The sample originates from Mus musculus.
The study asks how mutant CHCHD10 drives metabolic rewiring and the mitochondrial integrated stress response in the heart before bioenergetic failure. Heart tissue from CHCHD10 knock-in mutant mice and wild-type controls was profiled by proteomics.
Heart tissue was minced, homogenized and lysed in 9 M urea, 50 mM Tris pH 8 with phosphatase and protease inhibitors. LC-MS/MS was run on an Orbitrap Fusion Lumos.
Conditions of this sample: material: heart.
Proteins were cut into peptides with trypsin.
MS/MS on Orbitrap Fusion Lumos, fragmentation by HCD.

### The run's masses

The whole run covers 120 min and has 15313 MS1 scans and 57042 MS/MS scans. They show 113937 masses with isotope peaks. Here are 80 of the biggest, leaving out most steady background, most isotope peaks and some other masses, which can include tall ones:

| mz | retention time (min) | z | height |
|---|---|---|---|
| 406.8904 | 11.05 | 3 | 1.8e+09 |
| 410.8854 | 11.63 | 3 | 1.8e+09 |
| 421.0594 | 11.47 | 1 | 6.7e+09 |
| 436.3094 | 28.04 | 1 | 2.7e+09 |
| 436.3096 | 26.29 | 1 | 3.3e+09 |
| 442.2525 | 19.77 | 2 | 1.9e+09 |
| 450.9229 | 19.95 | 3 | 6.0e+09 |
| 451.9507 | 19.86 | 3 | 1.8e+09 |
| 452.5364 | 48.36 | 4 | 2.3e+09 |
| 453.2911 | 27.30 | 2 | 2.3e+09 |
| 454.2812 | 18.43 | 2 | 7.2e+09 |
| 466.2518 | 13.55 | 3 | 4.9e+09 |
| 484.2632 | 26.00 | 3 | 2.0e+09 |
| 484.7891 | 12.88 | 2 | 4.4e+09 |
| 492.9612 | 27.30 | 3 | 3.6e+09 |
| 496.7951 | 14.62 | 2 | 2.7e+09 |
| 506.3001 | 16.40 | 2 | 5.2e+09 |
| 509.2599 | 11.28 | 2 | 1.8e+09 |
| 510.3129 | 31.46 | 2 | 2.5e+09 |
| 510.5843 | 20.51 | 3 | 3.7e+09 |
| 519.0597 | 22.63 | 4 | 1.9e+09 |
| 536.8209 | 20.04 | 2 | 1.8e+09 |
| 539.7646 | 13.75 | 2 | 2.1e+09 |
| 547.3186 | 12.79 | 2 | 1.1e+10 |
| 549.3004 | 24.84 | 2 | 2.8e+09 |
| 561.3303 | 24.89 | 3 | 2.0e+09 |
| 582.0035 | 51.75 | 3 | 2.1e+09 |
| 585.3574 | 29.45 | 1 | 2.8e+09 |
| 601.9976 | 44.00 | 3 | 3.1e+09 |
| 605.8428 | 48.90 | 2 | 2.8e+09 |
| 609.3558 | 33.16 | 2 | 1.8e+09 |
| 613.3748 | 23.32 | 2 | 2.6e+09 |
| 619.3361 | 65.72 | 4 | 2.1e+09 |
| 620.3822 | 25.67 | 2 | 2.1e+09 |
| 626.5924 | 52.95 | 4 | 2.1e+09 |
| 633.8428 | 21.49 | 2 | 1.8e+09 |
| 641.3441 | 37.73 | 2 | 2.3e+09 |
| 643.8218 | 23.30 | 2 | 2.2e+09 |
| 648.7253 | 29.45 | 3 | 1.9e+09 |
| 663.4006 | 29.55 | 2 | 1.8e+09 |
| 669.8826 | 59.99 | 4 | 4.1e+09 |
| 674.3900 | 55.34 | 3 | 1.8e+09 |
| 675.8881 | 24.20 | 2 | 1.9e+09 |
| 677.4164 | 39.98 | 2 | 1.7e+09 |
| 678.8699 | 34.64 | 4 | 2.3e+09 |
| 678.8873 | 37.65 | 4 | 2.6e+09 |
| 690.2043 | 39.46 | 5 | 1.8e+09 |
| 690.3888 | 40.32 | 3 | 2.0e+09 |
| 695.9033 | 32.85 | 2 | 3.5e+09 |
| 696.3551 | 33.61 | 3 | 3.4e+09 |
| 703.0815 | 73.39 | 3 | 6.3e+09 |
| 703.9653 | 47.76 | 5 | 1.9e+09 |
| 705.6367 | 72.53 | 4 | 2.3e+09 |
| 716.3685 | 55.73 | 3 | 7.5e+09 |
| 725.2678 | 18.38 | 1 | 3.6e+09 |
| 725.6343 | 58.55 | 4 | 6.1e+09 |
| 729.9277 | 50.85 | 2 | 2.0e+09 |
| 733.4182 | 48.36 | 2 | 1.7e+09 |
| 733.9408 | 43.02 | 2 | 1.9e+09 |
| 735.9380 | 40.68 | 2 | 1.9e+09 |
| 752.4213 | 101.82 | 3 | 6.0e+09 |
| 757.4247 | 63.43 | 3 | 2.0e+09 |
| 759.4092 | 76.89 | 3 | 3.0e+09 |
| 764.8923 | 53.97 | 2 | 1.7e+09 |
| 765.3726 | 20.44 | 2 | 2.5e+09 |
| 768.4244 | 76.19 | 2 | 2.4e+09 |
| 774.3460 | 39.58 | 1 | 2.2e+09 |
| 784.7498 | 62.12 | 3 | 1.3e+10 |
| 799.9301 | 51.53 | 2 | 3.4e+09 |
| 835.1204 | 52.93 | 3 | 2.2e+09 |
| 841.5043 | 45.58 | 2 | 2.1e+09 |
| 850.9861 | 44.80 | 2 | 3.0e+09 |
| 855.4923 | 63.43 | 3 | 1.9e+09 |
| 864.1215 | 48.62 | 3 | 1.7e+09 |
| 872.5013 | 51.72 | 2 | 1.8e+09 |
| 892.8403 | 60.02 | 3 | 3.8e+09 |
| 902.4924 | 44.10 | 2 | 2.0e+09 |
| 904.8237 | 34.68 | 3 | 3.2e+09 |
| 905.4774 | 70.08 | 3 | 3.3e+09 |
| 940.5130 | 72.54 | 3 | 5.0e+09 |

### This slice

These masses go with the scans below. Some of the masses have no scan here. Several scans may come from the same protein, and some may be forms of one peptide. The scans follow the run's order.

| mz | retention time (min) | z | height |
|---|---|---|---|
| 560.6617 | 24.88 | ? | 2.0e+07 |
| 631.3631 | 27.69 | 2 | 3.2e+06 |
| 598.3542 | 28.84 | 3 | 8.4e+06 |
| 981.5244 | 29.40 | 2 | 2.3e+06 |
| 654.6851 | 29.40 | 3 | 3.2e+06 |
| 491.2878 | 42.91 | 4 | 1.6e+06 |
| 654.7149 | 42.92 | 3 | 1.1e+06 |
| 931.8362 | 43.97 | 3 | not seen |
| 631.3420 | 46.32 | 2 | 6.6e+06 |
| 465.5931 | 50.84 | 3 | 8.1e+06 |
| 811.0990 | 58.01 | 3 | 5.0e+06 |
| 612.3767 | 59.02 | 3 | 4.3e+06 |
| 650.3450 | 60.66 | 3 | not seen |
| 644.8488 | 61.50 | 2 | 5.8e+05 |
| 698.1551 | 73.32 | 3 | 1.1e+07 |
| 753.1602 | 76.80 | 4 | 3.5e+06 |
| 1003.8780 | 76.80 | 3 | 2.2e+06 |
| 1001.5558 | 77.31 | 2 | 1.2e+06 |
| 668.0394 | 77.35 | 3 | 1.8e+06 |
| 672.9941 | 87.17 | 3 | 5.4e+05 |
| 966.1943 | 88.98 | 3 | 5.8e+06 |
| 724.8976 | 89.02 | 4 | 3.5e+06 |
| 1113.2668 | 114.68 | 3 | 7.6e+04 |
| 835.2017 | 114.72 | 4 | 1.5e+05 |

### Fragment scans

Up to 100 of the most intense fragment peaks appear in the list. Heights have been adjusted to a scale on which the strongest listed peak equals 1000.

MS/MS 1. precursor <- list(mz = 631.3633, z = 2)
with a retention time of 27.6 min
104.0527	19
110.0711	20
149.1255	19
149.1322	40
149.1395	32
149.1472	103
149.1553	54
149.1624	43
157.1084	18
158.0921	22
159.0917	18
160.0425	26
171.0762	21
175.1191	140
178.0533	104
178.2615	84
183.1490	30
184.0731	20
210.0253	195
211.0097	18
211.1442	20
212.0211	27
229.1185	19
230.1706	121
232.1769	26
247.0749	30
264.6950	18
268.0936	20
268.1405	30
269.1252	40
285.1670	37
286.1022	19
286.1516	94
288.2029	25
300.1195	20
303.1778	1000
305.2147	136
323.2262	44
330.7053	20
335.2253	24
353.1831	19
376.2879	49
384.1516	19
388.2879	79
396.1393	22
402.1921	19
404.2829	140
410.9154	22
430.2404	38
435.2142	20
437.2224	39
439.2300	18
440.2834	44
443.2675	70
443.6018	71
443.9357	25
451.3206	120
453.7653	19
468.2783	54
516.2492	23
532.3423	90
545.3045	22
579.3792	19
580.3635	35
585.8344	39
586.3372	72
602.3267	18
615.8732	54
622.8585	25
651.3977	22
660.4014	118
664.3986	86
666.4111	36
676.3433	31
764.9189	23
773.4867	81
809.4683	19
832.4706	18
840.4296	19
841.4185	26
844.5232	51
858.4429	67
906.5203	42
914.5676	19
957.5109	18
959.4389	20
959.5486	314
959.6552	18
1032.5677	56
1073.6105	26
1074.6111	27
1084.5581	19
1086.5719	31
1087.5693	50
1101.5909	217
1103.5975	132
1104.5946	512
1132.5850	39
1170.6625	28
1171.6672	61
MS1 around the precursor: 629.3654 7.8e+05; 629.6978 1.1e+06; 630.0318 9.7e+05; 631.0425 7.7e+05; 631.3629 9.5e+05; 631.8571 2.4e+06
Fragment annotation: 175.1191 is y(1) +R | 303.1778 is y(2) +Q | 602.3267 is y(5) +LAD | 858.4429 is y(7) +QQ | 404.2829 is b(1) +[+304.2071]-V | 532.3423 is b(2) +Q | 660.4014 is b(3) +Q | 773.4867 is b(4) +L | 844.5232 is b(5) +A | 959.5486 is b(6) +D | 157.1084 is y(1)-H2O | 158.0921 is y(1)-NH3 | 285.1670 is y(2)-H2O | 286.1516 is y(2)-NH3 | 840.4296 is y(7)-H2O | 841.4185 is y(7)-NH3 | 376.2879 is a(1) | 305.2147 is cleaved tag
Putative peptide: [+304.2071]-VQQLADQR - confident, 99%

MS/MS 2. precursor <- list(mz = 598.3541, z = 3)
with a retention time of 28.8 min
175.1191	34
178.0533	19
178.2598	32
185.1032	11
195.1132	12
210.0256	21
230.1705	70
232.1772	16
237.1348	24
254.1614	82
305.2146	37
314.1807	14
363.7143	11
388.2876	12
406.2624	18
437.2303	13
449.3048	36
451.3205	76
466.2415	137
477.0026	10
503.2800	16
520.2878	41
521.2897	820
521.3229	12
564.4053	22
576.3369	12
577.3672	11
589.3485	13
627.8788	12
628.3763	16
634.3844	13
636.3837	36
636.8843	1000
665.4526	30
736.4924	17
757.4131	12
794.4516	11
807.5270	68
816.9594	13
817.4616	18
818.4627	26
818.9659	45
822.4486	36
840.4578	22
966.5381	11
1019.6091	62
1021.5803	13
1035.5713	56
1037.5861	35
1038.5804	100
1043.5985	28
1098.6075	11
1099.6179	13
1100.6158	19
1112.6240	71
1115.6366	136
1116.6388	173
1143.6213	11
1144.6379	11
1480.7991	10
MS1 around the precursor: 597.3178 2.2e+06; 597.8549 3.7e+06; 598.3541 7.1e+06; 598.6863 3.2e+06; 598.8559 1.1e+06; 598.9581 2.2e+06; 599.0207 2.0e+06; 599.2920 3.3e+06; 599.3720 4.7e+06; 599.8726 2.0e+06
Fragment annotation: 451.3205 is y(1) +K[+304.2071] | 564.4053 is y(2) +I | 665.4526 is y(3) +T | 736.4924 is y(4) +A | 807.5270 is y(5) +A | 1019.6091 is y(7) +PD | 636.8843 is y(9)^2+ +PR | 406.2624 is b(1) +[+304.2071]-T | 521.2897 is b(2) +D | 627.8788 is y(9)-H2O^2+ | 628.3763 is y(9)-NH3^2+ | 503.2800 is b(2)-H2O | 757.4131 is b(4)-NH3 | 254.1614 is int PR | 466.2415 is int DPRP | 305.2146 is cleaved tag
Putative peptide: [+304.2071]-TDPRPDAATIK[+304.2071] - confident, 99%

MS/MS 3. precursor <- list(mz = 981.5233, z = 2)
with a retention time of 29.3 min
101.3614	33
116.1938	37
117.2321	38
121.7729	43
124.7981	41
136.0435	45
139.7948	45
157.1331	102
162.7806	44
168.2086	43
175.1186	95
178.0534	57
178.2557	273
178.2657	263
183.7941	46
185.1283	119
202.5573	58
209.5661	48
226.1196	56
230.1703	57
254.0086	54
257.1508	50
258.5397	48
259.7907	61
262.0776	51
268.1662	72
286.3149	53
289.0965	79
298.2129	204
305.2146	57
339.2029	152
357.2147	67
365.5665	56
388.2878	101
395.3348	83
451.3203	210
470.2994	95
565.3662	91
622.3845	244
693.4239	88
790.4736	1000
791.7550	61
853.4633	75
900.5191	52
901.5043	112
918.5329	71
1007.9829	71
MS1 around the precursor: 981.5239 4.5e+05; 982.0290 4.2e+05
Fragment annotation: 451.3203 is y(1) +K[+304.2071] | 565.3662 is y(2) +N | 622.3845 is y(3) +G | 693.4239 is y(4) +A | 790.4736 is y(5) +P | 918.5329 is y(6) +Q | 185.1283 is b(2) +AL | 298.2129 is b(3) +L | 470.2994 is b(5) +AT | 901.5043 is y(6)-NH3 | 157.1331 is a(2) | 226.1196 is int QP | 289.0965 is int QC[+57.0215] | 357.2147 is int LATA | 305.2146 is cleaved tag
Putative peptide: ALLATASQC[+57.0215]QQPAGNK[+304.2071] - confident, 99%

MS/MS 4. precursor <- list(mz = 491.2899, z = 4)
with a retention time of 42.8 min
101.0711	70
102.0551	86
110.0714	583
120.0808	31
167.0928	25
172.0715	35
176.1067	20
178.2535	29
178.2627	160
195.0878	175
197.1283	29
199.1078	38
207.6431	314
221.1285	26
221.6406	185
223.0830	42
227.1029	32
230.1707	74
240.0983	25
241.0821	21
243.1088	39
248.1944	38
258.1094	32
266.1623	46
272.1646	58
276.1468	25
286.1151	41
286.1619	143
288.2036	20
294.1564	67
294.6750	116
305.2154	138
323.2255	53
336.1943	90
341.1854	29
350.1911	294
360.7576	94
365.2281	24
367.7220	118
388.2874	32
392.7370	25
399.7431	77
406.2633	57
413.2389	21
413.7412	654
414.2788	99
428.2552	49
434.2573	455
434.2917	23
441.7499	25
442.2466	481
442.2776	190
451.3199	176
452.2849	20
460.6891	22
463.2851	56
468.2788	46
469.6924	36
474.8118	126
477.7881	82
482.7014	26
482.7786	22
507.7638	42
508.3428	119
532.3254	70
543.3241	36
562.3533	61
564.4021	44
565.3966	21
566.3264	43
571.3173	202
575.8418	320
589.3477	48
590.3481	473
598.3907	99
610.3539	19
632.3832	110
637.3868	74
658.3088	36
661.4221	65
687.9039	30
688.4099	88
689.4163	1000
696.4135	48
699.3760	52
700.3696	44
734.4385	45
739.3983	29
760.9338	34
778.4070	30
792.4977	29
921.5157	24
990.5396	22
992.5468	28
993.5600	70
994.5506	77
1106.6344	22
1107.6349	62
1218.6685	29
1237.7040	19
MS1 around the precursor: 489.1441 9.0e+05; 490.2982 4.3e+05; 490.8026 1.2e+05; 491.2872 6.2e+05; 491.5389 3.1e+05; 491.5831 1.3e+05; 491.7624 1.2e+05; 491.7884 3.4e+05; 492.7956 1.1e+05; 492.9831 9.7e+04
Fragment annotation: 451.3199 is y(1) +K[+304.2071] | 564.4021 is y(2) +L | 360.7576 is y(3)^2+ +R | 474.8118 is y(5)^2+ +LD | 532.3254 is y(6)^2+ +D | 575.8418 is y(7)^2+ +S | 632.3832 is y(8)^2+ +I | 696.4135 is y(9)^2+ +Q | 760.9338 is y(10)^2+ +E | 442.2776 is b(1) +[+304.2071]-H | 221.6406 is b(1)^2+ | 571.3173 is b(2) +E | 286.1619 is b(2)^2+ | 699.3760 is b(3) +Q | 350.1911 is b(3)^2+ | 507.7638 is b(6)^2+ +ISD | 434.2917 is y(1)-NH3 | 687.9039 is y(9)-NH3^2+ | 341.1854 is b(3)-H2O^2+ | 414.2788 is a(1) | 543.3241 is a(2) | 101.0711 is imm(Q) | 102.0551 is imm(E) | 110.0714 is imm(H) | 305.2154 is cleaved tag
Putative peptide: [+304.2071]-HEQISDLDRLK[+304.2071] - confident, 99%

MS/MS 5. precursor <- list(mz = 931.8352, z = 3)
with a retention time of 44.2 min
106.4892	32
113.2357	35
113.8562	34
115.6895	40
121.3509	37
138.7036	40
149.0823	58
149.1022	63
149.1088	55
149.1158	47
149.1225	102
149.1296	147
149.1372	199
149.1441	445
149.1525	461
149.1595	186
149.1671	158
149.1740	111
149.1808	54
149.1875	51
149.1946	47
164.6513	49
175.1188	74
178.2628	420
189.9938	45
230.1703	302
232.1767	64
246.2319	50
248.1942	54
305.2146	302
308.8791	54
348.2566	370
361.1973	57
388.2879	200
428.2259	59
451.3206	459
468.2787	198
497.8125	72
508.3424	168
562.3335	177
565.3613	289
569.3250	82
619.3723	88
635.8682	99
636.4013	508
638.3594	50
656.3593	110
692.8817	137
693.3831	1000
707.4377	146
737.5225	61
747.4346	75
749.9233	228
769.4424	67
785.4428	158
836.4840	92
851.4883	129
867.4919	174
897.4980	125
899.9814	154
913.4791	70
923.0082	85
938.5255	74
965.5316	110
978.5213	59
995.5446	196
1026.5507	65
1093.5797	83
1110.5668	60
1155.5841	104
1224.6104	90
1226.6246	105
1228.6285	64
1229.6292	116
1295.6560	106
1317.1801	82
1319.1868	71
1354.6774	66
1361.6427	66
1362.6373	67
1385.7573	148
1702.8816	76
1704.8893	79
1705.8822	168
Fragment annotation: 451.3206 is y(1) +K[+304.2071] | 565.3613 is y(2) +N | 636.4013 is y(3) +A | 851.4883 is y(5) +SQ | 938.5255 is y(6) +S | 995.5446 is y(7) +G | 1110.5668 is y(8) +N[+0.9840] | 1224.6104 is y(9) +N | 1295.6560 is y(10) +A | 737.5225 is b(1) +[+304.2071]-K[+304.2071] | 497.8125 is b(3)^2+ +QE | 562.3335 is b(4)^2+ +E | 635.8682 is b(5)^2+ +F | 1385.7573 is b(6) +D | 693.3831 is b(6)^2+ | 749.9233 is b(7)^2+ +I | 785.4428 is b(8)^2+ +A | 899.9814 is b(10)^2+ +NN[+0.9840] | 619.3723 is y(3)-NH3 | 747.4346 is y(4)-NH3 | 978.5213 is y(7)-NH3 | 305.2146 is cleaved tag
Putative peptide: [+304.2071]-K[+304.2071]QEEFDIANN[+0.9840]GSSQANK[+304.2071] - confident, 98%

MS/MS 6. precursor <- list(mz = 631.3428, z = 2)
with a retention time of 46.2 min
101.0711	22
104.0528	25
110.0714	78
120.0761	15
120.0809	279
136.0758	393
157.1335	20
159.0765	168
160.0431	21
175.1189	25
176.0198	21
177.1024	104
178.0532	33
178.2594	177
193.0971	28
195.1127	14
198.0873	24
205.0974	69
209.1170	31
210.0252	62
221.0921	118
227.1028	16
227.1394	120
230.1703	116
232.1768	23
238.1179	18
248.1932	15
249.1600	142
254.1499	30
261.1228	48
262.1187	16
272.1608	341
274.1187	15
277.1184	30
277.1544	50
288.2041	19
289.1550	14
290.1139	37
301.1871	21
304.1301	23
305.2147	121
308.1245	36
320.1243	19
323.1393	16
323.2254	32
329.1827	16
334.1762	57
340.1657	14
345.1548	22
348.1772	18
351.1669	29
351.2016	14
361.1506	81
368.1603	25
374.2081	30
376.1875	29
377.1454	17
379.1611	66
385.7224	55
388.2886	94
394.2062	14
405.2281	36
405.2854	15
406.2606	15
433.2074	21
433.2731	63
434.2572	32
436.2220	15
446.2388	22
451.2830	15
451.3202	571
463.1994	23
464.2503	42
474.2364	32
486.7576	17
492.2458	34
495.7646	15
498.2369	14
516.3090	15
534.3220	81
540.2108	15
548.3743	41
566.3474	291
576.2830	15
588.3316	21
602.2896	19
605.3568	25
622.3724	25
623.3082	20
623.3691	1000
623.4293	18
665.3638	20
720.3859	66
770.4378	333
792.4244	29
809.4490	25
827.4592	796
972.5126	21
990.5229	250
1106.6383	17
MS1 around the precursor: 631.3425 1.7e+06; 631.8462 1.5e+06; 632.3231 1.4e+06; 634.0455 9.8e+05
Fragment annotation: 451.3202 is y(1) +K[+304.2071] | 566.3474 is y(2) +D | 623.3691 is y(3) +G | 770.4378 is y(4) +F | 385.7224 is y(4)^2+ | 827.4592 is y(5) +G | 990.5229 is y(6) +Y | 495.7646 is y(6)^2+ | 159.0765 is b(2) +SA | 272.1608 is b(3) +I | 492.2458 is b(5) +YG | 605.3568 is y(3)-H2O | 809.4490 is y(5)-H2O | 405.2281 is y(5)-H2O^2+ | 972.5126 is y(6)-H2O | 486.7576 is y(6)-H2O^2+ | 254.1499 is b(3)-H2O | 474.2364 is b(5)-H2O | 464.2503 is a(5) | 177.1024 is int GF-CO | 193.0971 is int YG-CO | 205.0974 is int GF | 221.0921 is int YG | 249.1600 is int IY-CO | 262.1187 is int GFG | 277.1544 is int IY | 320.1243 is int FGD | 334.1762 is int IYG | 368.1603 is int YGF | 377.1454 is int GFGD | 120.0809 is imm(F) | 136.0758 is imm(Y) | 305.2147 is cleaved tag
Putative peptide: SAIYGFGDK[+304.2071] - confident, 99%

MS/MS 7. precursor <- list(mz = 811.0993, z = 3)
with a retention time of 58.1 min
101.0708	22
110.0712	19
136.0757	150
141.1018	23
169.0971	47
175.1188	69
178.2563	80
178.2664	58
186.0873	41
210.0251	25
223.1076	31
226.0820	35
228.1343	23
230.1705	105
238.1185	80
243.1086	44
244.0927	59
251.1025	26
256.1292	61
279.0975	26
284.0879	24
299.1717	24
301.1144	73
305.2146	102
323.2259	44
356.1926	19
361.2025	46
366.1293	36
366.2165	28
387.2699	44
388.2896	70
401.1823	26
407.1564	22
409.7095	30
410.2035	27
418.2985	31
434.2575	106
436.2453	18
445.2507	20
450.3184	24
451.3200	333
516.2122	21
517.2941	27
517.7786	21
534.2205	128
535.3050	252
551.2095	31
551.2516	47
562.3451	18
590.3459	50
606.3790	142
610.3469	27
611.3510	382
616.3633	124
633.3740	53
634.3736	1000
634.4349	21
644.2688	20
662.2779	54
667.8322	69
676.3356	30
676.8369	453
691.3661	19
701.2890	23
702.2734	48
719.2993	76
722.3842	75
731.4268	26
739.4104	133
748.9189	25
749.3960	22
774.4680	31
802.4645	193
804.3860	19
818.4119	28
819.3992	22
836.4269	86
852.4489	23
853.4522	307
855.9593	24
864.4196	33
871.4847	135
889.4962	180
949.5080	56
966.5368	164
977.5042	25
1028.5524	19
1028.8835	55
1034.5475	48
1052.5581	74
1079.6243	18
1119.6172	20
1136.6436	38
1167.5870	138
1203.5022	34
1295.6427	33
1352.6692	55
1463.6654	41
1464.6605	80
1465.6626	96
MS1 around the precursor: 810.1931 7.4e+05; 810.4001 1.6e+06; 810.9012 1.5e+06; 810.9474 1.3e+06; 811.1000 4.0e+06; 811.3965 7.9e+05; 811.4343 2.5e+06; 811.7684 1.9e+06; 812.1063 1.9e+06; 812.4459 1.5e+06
Fragment annotation: 451.3200 is y(1) +K[+304.2071] | 611.3510 is y(2) +C[+57.0215] | 739.4104 is y(3) +Q | 853.4522 is y(4) +N | 966.5368 is y(5) +L | 1079.6243 is y(6) +L | 1136.6436 is y(7) +G | 434.2575 is b(1) +[+304.2071]-E | 535.3050 is b(2) +T | 634.3736 is b(3) +V | 731.4268 is b(4) +P | 802.4645 is b(5) +A | 889.4962 is b(6) +S | 1052.5581 is b(7) +Y | 1167.5870 is b(8) +D | 1295.6427 is b(9) +Q | 1352.6692 is b(10) +G | 722.3842 is y(3)-NH3 | 836.4269 is y(4)-NH3 | 949.5080 is y(5)-NH3 | 1119.6172 is y(7)-NH3 | 517.2941 is b(2)-H2O | 616.3633 is b(3)-H2O | 871.4847 is b(6)-H2O | 1034.5475 is b(7)-H2O | 606.3790 is a(3) | 774.4680 is a(5) | 141.1018 is int PA-CO | 169.0971 is int PA | 186.0873 is int QG | 223.1076 is int SY-CO | 228.1343 is int LN | 238.1185 is int PAS-H2O | 243.1086 is int NQ | 244.0927 is int DQ | 251.1025 is int SY | 256.1292 is int PAS | 279.0975 is int YD | 299.1717 is int QGL | 301.1144 is int DQG | 356.1926 is int LNQ | 366.1293 is int SYD | 407.1564 is int YDQ | 534.2205 is int PASYD | 662.2779 is int PASYDQ | 101.0708 is imm(Q) | 136.0757 is imm(Y) | 305.2146 is cleaved tag
Putative peptide: [+304.2071]-ETVPASYDQGLLNQC[+57.0215]K[+304.2071] - confident, 99%

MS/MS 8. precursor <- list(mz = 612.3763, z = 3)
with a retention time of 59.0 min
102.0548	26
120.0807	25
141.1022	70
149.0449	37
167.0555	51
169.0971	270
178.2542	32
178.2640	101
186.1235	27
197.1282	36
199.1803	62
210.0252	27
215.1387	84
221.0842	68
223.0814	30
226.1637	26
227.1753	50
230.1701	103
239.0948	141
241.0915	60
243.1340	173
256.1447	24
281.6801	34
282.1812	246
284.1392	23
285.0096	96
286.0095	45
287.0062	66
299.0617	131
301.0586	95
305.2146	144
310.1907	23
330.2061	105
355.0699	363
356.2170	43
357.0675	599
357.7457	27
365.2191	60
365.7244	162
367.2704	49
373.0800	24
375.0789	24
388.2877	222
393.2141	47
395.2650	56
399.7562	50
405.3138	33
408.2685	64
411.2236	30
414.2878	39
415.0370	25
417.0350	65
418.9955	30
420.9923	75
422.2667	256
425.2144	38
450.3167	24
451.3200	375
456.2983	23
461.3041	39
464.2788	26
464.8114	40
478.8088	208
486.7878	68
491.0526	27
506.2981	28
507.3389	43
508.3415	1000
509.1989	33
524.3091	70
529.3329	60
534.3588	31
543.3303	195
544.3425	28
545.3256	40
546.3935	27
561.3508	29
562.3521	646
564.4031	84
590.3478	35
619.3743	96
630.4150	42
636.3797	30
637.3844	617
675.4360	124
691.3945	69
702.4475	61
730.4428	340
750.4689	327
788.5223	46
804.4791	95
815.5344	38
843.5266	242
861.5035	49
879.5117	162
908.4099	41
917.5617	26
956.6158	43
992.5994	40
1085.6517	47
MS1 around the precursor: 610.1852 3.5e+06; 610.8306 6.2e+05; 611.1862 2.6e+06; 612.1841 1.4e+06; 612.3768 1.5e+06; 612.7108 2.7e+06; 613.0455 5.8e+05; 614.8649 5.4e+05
Fragment annotation: 451.3200 is y(1) +K[+304.2071] | 226.1637 is y(1)^2+ | 508.3415 is y(2) +G | 637.3844 is y(3) +E | 750.4689 is y(4) +L | 879.5117 is y(5) +E | 992.5994 is y(6) +L | 562.3521 is b(2) +K[+304.2071]E | 281.6801 is b(2)^2+ | 330.2061 is b(3)^2+ +P | 730.4428 is b(4) +A | 365.7244 is b(4)^2+ | 843.5266 is b(5) +L | 422.2667 is b(5)^2+ | 956.6158 is b(6) +L | 478.8088 is b(6)^2+ | 1085.6517 is b(7) +E | 543.3303 is b(7)^2+ | 619.3743 is y(3)-H2O | 310.1907 is y(3)-H2O^2+ | 861.5035 is y(5)-H2O | 544.3425 is b(2)-H2O | 545.3256 is b(2)-NH3 | 405.3138 is a(1) | 534.3588 is a(2) | 702.4475 is a(4) | 815.5344 is a(5) | 141.1022 is int PA-CO | 169.0971 is int PA | 199.1803 is int LL-CO | 215.1387 is int LE-CO | 227.1753 is int LL | 243.1340 is int LE | 282.1812 is int PAL | 356.2170 is int LLE | 395.2650 is int PALL | 411.2236 is int EPAL | 524.3091 is int PALLE | 102.0548 is imm(E) | 305.2146 is cleaved tag
Putative peptide: K[+304.2071]EPALLELEGK[+304.2071] - likely, 75% / [+304.2071]-KEPALLELEGK[+304.2071] - unlikely, 20%

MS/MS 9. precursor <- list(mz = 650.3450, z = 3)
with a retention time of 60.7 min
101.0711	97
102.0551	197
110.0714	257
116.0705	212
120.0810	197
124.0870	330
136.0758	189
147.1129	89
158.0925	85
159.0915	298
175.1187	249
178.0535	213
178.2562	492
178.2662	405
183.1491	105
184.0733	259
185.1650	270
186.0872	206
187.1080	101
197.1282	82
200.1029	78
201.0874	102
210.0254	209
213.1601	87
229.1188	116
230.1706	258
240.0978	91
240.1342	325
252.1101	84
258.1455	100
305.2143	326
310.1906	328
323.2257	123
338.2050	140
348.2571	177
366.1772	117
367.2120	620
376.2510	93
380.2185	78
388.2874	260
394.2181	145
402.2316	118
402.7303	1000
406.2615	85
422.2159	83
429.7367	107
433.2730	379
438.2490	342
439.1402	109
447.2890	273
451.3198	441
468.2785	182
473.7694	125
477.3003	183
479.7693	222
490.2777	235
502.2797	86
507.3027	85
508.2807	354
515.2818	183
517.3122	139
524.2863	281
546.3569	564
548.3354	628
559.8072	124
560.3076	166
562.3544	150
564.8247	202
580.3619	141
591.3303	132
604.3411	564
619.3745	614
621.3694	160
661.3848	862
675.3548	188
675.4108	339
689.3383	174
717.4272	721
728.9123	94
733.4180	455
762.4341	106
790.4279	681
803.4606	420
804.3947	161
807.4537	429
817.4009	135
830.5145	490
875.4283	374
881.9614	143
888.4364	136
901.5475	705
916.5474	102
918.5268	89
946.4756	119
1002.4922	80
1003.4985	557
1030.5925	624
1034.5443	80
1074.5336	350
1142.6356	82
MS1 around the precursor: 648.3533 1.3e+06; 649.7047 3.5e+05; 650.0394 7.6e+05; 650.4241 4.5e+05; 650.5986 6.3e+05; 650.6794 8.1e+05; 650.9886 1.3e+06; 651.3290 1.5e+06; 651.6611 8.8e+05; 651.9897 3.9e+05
Fragment annotation: 116.0705 is y(1) +P | 187.1080 is y(2) +A | 490.2777 is y(4) +FR | 675.3548 is y(6) +NA | 804.3947 is y(7) +E | 946.4756 is y(9) +AA | 1003.4985 is y(10) +G | 1074.5336 is y(11) +A | 406.2615 is b(1) +[+304.2071]-T | 477.3003 is b(2) +A | 548.3354 is b(3) +A | 619.3745 is b(4) +A | 733.4180 is b(5) +N | 881.9614 is b(16)^2+ | 102.0551 is imm(E) | 120.0810 is imm(F) | 305.2143 is cleaved tag
Putative peptide: [+304.2071]-TAAANAAAGAAENAFRAP - confident, 99%

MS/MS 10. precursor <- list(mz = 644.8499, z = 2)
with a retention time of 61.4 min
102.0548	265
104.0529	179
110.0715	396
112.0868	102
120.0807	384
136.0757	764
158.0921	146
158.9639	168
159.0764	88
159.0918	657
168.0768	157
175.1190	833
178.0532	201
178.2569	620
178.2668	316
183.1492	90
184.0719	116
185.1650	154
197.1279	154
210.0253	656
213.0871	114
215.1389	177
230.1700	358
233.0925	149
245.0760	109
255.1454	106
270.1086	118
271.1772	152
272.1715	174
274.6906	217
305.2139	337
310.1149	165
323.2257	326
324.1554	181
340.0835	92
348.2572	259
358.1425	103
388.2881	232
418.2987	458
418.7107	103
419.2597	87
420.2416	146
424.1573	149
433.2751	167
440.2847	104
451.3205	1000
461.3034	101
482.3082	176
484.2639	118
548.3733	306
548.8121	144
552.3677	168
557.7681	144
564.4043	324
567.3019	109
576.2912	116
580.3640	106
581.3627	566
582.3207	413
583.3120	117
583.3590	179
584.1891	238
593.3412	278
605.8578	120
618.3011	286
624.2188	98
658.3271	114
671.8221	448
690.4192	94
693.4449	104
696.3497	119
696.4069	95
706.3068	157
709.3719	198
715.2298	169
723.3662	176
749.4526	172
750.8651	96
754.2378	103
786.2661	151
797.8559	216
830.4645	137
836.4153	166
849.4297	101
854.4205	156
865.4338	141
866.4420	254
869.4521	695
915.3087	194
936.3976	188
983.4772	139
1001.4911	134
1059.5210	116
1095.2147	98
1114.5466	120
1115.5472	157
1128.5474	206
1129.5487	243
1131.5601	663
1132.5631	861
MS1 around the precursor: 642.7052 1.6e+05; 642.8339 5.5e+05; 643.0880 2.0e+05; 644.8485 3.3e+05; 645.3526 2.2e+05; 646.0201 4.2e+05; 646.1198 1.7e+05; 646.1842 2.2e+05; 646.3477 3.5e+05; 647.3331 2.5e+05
Fragment annotation: 175.1190 is y(1) +R | 593.3412 is y(5) | 869.4521 is y(7) +FE | 420.2416 is b(1) +[+304.2071]-D | 696.3497 is b(3) +FE | 854.4205 is b(5) +AS | 1001.4911 is b(6) +F | 158.0921 is y(1)-NH3 | 271.1772 is y(2)-NH3 | 836.4153 is b(5)-H2O | 983.4772 is b(6)-H2O | 102.0548 is imm(E) | 112.0868 is imm(R-NH3) | 120.0807 is imm(F) | 305.2139 is cleaved tag
Putative peptide: [+304.2071]-DFEASFIR - probable, 90%

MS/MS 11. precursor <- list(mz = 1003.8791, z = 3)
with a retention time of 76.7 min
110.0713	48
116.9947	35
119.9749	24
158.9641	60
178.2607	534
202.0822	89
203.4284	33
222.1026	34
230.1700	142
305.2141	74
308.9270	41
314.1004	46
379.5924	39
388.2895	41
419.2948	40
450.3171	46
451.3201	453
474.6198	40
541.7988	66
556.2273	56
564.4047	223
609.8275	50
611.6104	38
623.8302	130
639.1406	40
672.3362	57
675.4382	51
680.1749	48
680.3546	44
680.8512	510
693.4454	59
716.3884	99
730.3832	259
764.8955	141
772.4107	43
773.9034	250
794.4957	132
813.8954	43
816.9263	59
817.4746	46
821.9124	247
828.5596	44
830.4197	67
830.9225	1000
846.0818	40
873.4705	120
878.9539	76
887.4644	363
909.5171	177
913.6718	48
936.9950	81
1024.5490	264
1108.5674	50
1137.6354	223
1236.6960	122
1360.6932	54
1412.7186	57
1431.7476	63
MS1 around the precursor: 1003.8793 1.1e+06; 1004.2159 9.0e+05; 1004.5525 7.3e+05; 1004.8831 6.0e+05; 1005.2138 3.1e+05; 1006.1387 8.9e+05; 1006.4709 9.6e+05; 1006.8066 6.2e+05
Fragment annotation: 451.3201 is y(1) +K[+304.2071] | 564.4047 is y(2) +L | 693.4454 is y(3) +E | 794.4957 is y(4) +T | 909.5171 is y(5) +D | 1024.5490 is y(6) +D | 1137.6354 is y(7) +I | 1236.6960 is y(8) +V | 623.8302 is b(7)^2+ | 1360.6932 is b(8) +N | 680.8512 is b(8)^2+ | 730.3832 is b(9)^2+ +V | 773.9034 is b(10)^2+ +S | 830.9225 is b(11)^2+ +N | 887.4644 is b(12)^2+ +L | 936.9950 is b(13)^2+ +V | 1108.5674 is b(16)^2+ +IDD | 675.4382 is y(3)-H2O | 672.3362 is b(8)-NH3^2+ | 764.8955 is b(10)-H2O^2+ | 821.9124 is b(11)-H2O^2+ | 878.9539 is b(12)-NH3^2+ | 202.0822 is int SN | 305.2141 is cleaved tag
Putative peptide: [+304.2071]-WRVENQENVSNLVIDDTELK[+304.2071] - confident, 99%

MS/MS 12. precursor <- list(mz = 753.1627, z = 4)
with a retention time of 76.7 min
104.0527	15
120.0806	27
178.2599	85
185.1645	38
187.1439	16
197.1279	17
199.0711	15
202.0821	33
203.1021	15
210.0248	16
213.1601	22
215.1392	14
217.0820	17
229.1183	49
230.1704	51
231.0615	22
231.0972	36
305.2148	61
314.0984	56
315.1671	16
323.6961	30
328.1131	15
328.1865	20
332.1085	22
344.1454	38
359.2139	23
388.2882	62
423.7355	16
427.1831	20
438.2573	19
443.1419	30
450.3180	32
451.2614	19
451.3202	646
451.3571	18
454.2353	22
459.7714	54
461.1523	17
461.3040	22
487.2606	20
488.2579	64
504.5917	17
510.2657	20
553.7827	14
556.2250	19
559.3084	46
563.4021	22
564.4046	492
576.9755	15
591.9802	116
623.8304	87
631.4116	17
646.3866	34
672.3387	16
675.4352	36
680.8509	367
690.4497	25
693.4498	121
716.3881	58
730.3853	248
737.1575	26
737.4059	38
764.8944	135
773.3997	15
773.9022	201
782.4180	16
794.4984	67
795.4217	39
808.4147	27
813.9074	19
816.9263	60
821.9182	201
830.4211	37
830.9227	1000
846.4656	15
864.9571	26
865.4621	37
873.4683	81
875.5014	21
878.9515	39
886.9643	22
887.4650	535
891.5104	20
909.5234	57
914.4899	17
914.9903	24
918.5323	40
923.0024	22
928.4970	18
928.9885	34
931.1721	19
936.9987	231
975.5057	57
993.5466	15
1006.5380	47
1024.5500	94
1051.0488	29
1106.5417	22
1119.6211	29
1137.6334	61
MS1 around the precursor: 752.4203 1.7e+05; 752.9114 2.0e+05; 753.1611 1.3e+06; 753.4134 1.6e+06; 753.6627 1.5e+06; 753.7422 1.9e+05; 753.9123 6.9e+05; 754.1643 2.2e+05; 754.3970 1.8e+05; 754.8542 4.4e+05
Same neutral mass as scan 11, in a different charge state and at about the same time. The peaks in common include scan 11's b(13)^2+, y(1), y(2), y(3), y(4), y(5), y(6) and y(7).
Fragment annotation: 451.3202 is y(1) +K[+304.2071] | 564.4046 is y(2) +L | 693.4498 is y(3) +E | 794.4984 is y(4) +T | 909.5234 is y(5) +D | 1024.5500 is y(6) +D | 1137.6334 is y(7) +I | 875.5014 is b(4) | 438.2573 is b(4)^2+ | 559.3084 is b(6)^2+ +NQ | 623.8304 is b(7)^2+ +E | 680.8509 is b(8)^2+ +N | 730.3853 is b(9)^2+ +V | 773.9022 is b(10)^2+ +S | 830.9227 is b(11)^2+ +N | 887.4650 is b(12)^2+ +L | 936.9987 is b(13)^2+ +V | 993.5466 is b(14)^2+ +I | 1051.0488 is b(15)^2+ +D | 675.4352 is y(3)-H2O | 891.5104 is y(5)-H2O | 1006.5380 is y(6)-H2O | 1119.6211 is y(7)-H2O | 672.3387 is b(8)-NH3^2+ | 764.8944 is b(10)-H2O^2+ | 821.9182 is b(11)-H2O^2+ | 878.9515 is b(12)-NH3^2+ | 185.1645 is int LV-CO | 199.0711 is int DT-H2O | 202.0821 is int SN | 203.1021 is int TE-CO | 213.1601 is int LV | 217.0820 is int DT | 229.1183 is int VE | 231.0615 is int DD | 231.0972 is int TE | 314.0984 is int DDT-H2O | 315.1671 is int SNL | 328.1865 is int VID | 332.1085 is int DDT | 344.1454 is int IDD | 461.1523 is int DDTE | 305.2148 is cleaved tag
Putative peptide: [+304.2071]-WRVENQENVSNLVIDDTELK[+304.2071] - confident, 99%

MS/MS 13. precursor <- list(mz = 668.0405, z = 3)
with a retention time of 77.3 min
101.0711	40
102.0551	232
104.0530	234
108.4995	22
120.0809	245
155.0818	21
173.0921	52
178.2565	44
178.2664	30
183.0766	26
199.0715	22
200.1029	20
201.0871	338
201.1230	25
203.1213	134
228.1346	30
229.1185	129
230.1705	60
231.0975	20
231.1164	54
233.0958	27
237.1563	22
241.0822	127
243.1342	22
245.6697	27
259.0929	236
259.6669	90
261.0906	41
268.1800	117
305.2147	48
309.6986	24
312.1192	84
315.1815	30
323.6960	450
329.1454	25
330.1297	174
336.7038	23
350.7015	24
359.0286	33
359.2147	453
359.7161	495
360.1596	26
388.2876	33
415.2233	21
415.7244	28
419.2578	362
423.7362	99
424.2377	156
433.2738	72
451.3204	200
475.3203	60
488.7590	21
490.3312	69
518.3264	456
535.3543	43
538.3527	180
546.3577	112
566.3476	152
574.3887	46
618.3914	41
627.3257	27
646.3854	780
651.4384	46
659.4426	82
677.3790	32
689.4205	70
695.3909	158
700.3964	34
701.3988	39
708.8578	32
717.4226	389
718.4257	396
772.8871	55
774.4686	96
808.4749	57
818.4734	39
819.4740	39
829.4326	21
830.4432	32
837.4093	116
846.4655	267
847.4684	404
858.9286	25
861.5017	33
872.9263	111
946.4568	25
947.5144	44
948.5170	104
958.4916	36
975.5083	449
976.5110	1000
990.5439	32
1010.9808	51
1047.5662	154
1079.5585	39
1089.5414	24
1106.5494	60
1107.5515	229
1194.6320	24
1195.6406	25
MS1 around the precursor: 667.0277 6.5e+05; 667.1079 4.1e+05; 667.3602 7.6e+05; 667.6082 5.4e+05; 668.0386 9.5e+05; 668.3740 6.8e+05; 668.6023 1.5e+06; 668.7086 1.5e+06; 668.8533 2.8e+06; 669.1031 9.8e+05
Fragment annotation: 451.3204 is y(1) +K[+304.2071] | 566.3476 is y(2) +D | 695.3909 is y(3) +E | 808.4749 is y(4) +L | 433.2738 is b(1) +[+304.2071]-Q | 546.3577 is b(2) +L | 659.4426 is b(3) +L | 774.4686 is b(4) +D | 861.5017 is b(5) +S | 990.5439 is b(6) +E | 1047.5662 is b(7) +G | 1194.6320 is b(8) +F | 677.3790 is y(3)-H2O | 101.0711 is imm(Q) | 102.0551 is imm(E) | 120.0809 is imm(F) | 305.2147 is cleaved tag | 1195.6406 is b(8) isotope
Putative peptide: [+304.2071]-QLLDSEGFLEDK[+304.2071] - probable, 90%

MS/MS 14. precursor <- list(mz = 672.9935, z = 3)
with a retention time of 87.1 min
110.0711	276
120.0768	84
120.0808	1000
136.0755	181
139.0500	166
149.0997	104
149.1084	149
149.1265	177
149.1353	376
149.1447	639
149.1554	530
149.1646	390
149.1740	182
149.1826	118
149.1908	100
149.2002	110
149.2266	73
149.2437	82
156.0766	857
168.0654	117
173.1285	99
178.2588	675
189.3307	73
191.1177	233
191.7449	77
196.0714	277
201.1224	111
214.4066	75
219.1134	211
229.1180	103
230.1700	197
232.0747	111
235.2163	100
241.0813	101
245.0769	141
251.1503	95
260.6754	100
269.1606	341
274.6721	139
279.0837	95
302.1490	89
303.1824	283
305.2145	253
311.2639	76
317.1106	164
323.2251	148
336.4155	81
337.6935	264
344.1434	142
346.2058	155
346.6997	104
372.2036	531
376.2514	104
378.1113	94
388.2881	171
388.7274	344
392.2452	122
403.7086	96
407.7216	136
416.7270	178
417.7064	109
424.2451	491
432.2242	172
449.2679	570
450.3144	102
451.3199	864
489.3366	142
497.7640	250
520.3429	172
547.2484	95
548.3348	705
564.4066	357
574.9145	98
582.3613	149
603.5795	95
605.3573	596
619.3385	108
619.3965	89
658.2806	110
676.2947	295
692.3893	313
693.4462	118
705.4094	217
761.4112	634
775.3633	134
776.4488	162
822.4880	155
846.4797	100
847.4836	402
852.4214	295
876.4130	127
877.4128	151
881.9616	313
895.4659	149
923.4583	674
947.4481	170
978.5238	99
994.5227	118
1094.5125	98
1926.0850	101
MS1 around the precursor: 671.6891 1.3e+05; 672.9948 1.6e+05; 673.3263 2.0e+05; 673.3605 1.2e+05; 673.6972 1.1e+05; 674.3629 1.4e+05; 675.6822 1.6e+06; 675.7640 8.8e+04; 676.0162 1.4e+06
Fragment annotation: 156.0766 is y(1) +H | 269.1606 is y(2) +L | 432.2242 is y(3) +Y | 547.2484 is y(4) +D | 676.2947 is y(5) +E | 775.3633 is y(6) +V | 876.4130 is y(7) +T | 947.4481 is y(8) +A | 1094.5125 is y(9) +F | 392.2452 is b(1) +[+304.2071]-S | 449.2679 is b(2) +G | 548.3348 is b(3) +V | 605.3573 is b(4) +G | 692.3893 is b(5) +S | 852.4214 is b(6) +C[+57.0215] | 923.4583 is b(7) +A | 251.1503 is y(2)-H2O | 658.2806 is y(5)-H2O | 520.3429 is a(3) | 895.4659 is a(7) | 344.1434 is int VED | 110.0711 is imm(H) | 120.0808 is imm(F) | 136.0755 is imm(Y) | 305.2145 is cleaved tag
Putative peptide: [+304.2071]-SGVGSC[+57.0215]AFATVEDYLH - confident, 99%
Likely co-fragmented peptide: [+304.2071]-AITDAAM[+15.9949]MAEELK[+304.2071]/3 at m/z 673.36, with 451.3199 is y(1) | 489.3366 is b(2) | 564.4066 is y(2) | 693.4462 is y(3) | 705.4094 is b(4) | 776.4488 is b(5) | 822.4880 is y(4) | 847.4836 is b(6) | 994.5227 is b(7)

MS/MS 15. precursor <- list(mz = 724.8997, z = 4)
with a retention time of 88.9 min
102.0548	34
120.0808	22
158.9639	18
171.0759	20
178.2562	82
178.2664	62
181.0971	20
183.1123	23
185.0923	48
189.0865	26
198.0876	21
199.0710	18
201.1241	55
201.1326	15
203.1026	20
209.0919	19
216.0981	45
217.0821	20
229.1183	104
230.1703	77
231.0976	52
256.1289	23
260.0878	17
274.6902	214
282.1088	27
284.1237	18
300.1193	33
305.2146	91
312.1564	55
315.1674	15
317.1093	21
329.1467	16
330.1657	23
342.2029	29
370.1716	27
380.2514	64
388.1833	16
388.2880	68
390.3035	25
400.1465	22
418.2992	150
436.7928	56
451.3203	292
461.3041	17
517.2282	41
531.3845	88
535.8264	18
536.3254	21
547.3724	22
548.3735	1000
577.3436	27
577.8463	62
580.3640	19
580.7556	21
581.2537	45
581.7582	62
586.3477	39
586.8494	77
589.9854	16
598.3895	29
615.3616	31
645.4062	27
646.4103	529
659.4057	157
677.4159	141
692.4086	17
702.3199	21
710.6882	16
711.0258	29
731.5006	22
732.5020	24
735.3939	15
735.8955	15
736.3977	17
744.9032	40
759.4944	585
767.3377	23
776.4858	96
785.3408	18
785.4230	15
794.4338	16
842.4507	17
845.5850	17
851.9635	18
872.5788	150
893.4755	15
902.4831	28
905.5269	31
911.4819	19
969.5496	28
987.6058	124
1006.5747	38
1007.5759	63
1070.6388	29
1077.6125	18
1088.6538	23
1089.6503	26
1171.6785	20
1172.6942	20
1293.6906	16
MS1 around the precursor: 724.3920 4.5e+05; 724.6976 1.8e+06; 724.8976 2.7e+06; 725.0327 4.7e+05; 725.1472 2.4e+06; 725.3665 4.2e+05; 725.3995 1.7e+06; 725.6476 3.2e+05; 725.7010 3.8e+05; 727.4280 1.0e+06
Fragment annotation: 451.3203 is y(1) +K[+304.2071] | 548.3735 is y(2) +P | 274.6902 is y(2)^2+ | 677.4159 is y(3) +E | 776.4858 is y(4) +V | 905.5269 is y(5) +E | 1006.5747 is y(6) +T | 1077.6125 is y(7) +A | 418.2992 is b(1) +[+304.2071]-I | 531.3845 is b(2) +I | 646.4103 is b(3) +D | 759.4944 is b(4) +I | 872.5788 is b(5) +I | 987.6058 is b(6) +D | 1088.6538 is b(7) +T | 659.4057 is y(3)-H2O | 744.9032 is y(11)-H2O^2+ | 1070.6388 is b(7)-H2O | 390.3035 is a(1) | 731.5006 is a(4) | 185.0923 is int TT-H2O | 189.0865 is int DT-CO | 198.0876 is int NT-H2O | 199.0710 is int DT-H2O | 201.1241 is int ID-CO | 203.1026 is int TT | 216.0981 is int NT | 217.0821 is int DT | 229.1183 is int ID | 231.0976 is int TE | 260.0878 is int SGD | 312.1564 is int IDT-H2O | 315.1674 is int VNT | 317.1093 is int GSGD | 329.1467 is int DVN | 330.1657 is int IDT | 342.2029 is int IDI | 388.1833 is int NTAT | 102.0548 is imm(E) | 305.2146 is cleaved tag | 1089.6503 is b(7) isotope
Putative peptide: [+304.2071]-IIDIIDTTGSGDVNTATEVEPK[+304.2071] - confident, 99%

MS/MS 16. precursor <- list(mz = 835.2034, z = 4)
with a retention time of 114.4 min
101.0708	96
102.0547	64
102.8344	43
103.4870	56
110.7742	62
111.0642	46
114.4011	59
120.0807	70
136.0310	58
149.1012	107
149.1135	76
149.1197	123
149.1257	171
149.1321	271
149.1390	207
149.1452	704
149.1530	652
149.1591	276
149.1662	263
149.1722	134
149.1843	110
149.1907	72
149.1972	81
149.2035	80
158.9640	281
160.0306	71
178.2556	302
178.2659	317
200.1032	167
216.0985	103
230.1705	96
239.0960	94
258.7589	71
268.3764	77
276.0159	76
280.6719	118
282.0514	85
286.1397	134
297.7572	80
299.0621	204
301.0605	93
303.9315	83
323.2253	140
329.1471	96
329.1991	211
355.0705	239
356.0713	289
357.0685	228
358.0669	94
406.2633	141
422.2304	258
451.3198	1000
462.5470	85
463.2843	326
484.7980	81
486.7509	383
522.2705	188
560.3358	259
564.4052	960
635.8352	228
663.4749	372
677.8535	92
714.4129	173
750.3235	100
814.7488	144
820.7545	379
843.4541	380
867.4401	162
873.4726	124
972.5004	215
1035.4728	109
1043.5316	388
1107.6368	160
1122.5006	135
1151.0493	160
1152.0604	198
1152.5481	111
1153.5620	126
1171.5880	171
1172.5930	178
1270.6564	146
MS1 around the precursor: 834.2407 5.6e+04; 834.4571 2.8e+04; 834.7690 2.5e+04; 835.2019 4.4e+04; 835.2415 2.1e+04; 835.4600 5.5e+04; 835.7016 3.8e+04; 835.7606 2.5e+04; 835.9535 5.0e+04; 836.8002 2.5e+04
Fragment annotation: 451.3198 is y(1) +K[+304.2071] | 564.4052 is y(2) +I | 663.4749 is y(3) +V | 1107.6368 is y(7) | 406.2633 is b(1) +[+304.2071]-T | 463.2843 is b(2) +G | 560.3358 is b(3) +P | 714.4129 is b(5) +PG | 843.4541 is b(6) +E | 972.5004 is b(7) +E | 1043.5316 is b(8) +A | 1171.5880 is b(9) +Q | 1270.6564 is b(10) +V | 286.1397 is int ADV | 329.1471 is int EAQ | 101.0708 is imm(Q) | 102.0547 is imm(E) | 120.0807 is imm(F) | 1172.5930 is b(9) isotope
Putative peptide: [+304.2071]-TGPPGEEAQVTSQFIADVVDNSQVIK[+304.2071] - confident, 99%

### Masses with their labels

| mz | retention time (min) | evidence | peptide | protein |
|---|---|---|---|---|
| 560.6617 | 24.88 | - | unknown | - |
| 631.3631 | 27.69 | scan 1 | [+304.2071]-VQQLADQR | Uap1l1 |
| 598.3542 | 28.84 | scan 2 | [+304.2071]-TDPRPDAATIK[+304.2071] | Tpp2 |
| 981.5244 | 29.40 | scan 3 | ALLATASQC[+57.0215]QQPAGNK[+304.2071] | Cap1 |
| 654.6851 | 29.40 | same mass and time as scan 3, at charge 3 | ALLATASQC[+57.0215]QQPAGNK[+304.2071] | Cap1 |
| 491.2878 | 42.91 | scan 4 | [+304.2071]-HEQISDLDRLK[+304.2071] | Tpp2 |
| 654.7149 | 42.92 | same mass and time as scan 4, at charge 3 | [+304.2071]-HEQISDLDRLK[+304.2071] | Tpp2 |
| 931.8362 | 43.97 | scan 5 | [+304.2071]-K[+304.2071]QEEFDIANN[+0.9840]GSSQANK[+304.2071] | Tpp2 |
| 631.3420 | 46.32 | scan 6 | SAIYGFGDK[+304.2071] | Sccpdh |
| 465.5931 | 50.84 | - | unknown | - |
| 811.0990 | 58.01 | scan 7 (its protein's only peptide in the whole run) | [+304.2071]-ETVPASYDQGLLNQC[+57.0215]K[+304.2071] | Ggt5 (rests on one peptide) |
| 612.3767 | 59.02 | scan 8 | K[+304.2071]EPALLELEGK[+304.2071] (site uncertain) | Cap1 |
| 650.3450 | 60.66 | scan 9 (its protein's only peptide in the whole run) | [+304.2071]-TAAANAAAGAAENAFRAP | Scamp3 (rests on one peptide) |
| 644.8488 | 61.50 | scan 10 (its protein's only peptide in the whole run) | [+304.2071]-DFEASFIR | Rcl1 (rests on one peptide) |
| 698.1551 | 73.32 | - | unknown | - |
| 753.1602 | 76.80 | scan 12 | [+304.2071]-WRVENQENVSNLVIDDTELK[+304.2071] | Cap1 |
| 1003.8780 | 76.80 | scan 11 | [+304.2071]-WRVENQENVSNLVIDDTELK[+304.2071] | Cap1 |
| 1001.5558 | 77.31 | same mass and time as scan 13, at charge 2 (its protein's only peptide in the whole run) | [+304.2071]-QLLDSEGFLEDK[+304.2071] | Tbc1d9b (rests on one peptide) |
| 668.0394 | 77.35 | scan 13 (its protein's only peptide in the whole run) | [+304.2071]-QLLDSEGFLEDK[+304.2071] | Tbc1d9b (rests on one peptide) |
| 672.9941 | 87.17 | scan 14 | [+304.2071]-SGVGSC[+57.0215]AFATVEDYLH | Ranbp9 |
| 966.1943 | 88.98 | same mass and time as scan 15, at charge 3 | [+304.2071]-IIDIIDTTGSGDVNTATEVEPK[+304.2071] | Tpp2 |
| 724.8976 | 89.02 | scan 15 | [+304.2071]-IIDIIDTTGSGDVNTATEVEPK[+304.2071] | Tpp2 |
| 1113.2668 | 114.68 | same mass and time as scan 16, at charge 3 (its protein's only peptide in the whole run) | [+304.2071]-TGPPGEEAQVTSQFIADVVDNSQVIK[+304.2071] | Exosc8 (rests on one peptide) |
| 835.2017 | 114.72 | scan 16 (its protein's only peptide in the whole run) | [+304.2071]-TGPPGEEAQVTSQFIADVVDNSQVIK[+304.2071] | Exosc8 (rests on one peptide) |

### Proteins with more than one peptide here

- Scans 2, 4, 5 and 15: 4 peptides of Tripeptidyl-peptidase 2 (Tpp2, Q64514). These scans cover residues 64-85, 152-168, 894-904 and 1113-1123 of its 1262 residues.
- Scans 3, 8, 11 and 12: 3 peptides of Adenylyl cyclase-associated protein 1 (Cap1, P40124). These scans cover residues 84-99, 316-326 and 328-347 of its 474 residues.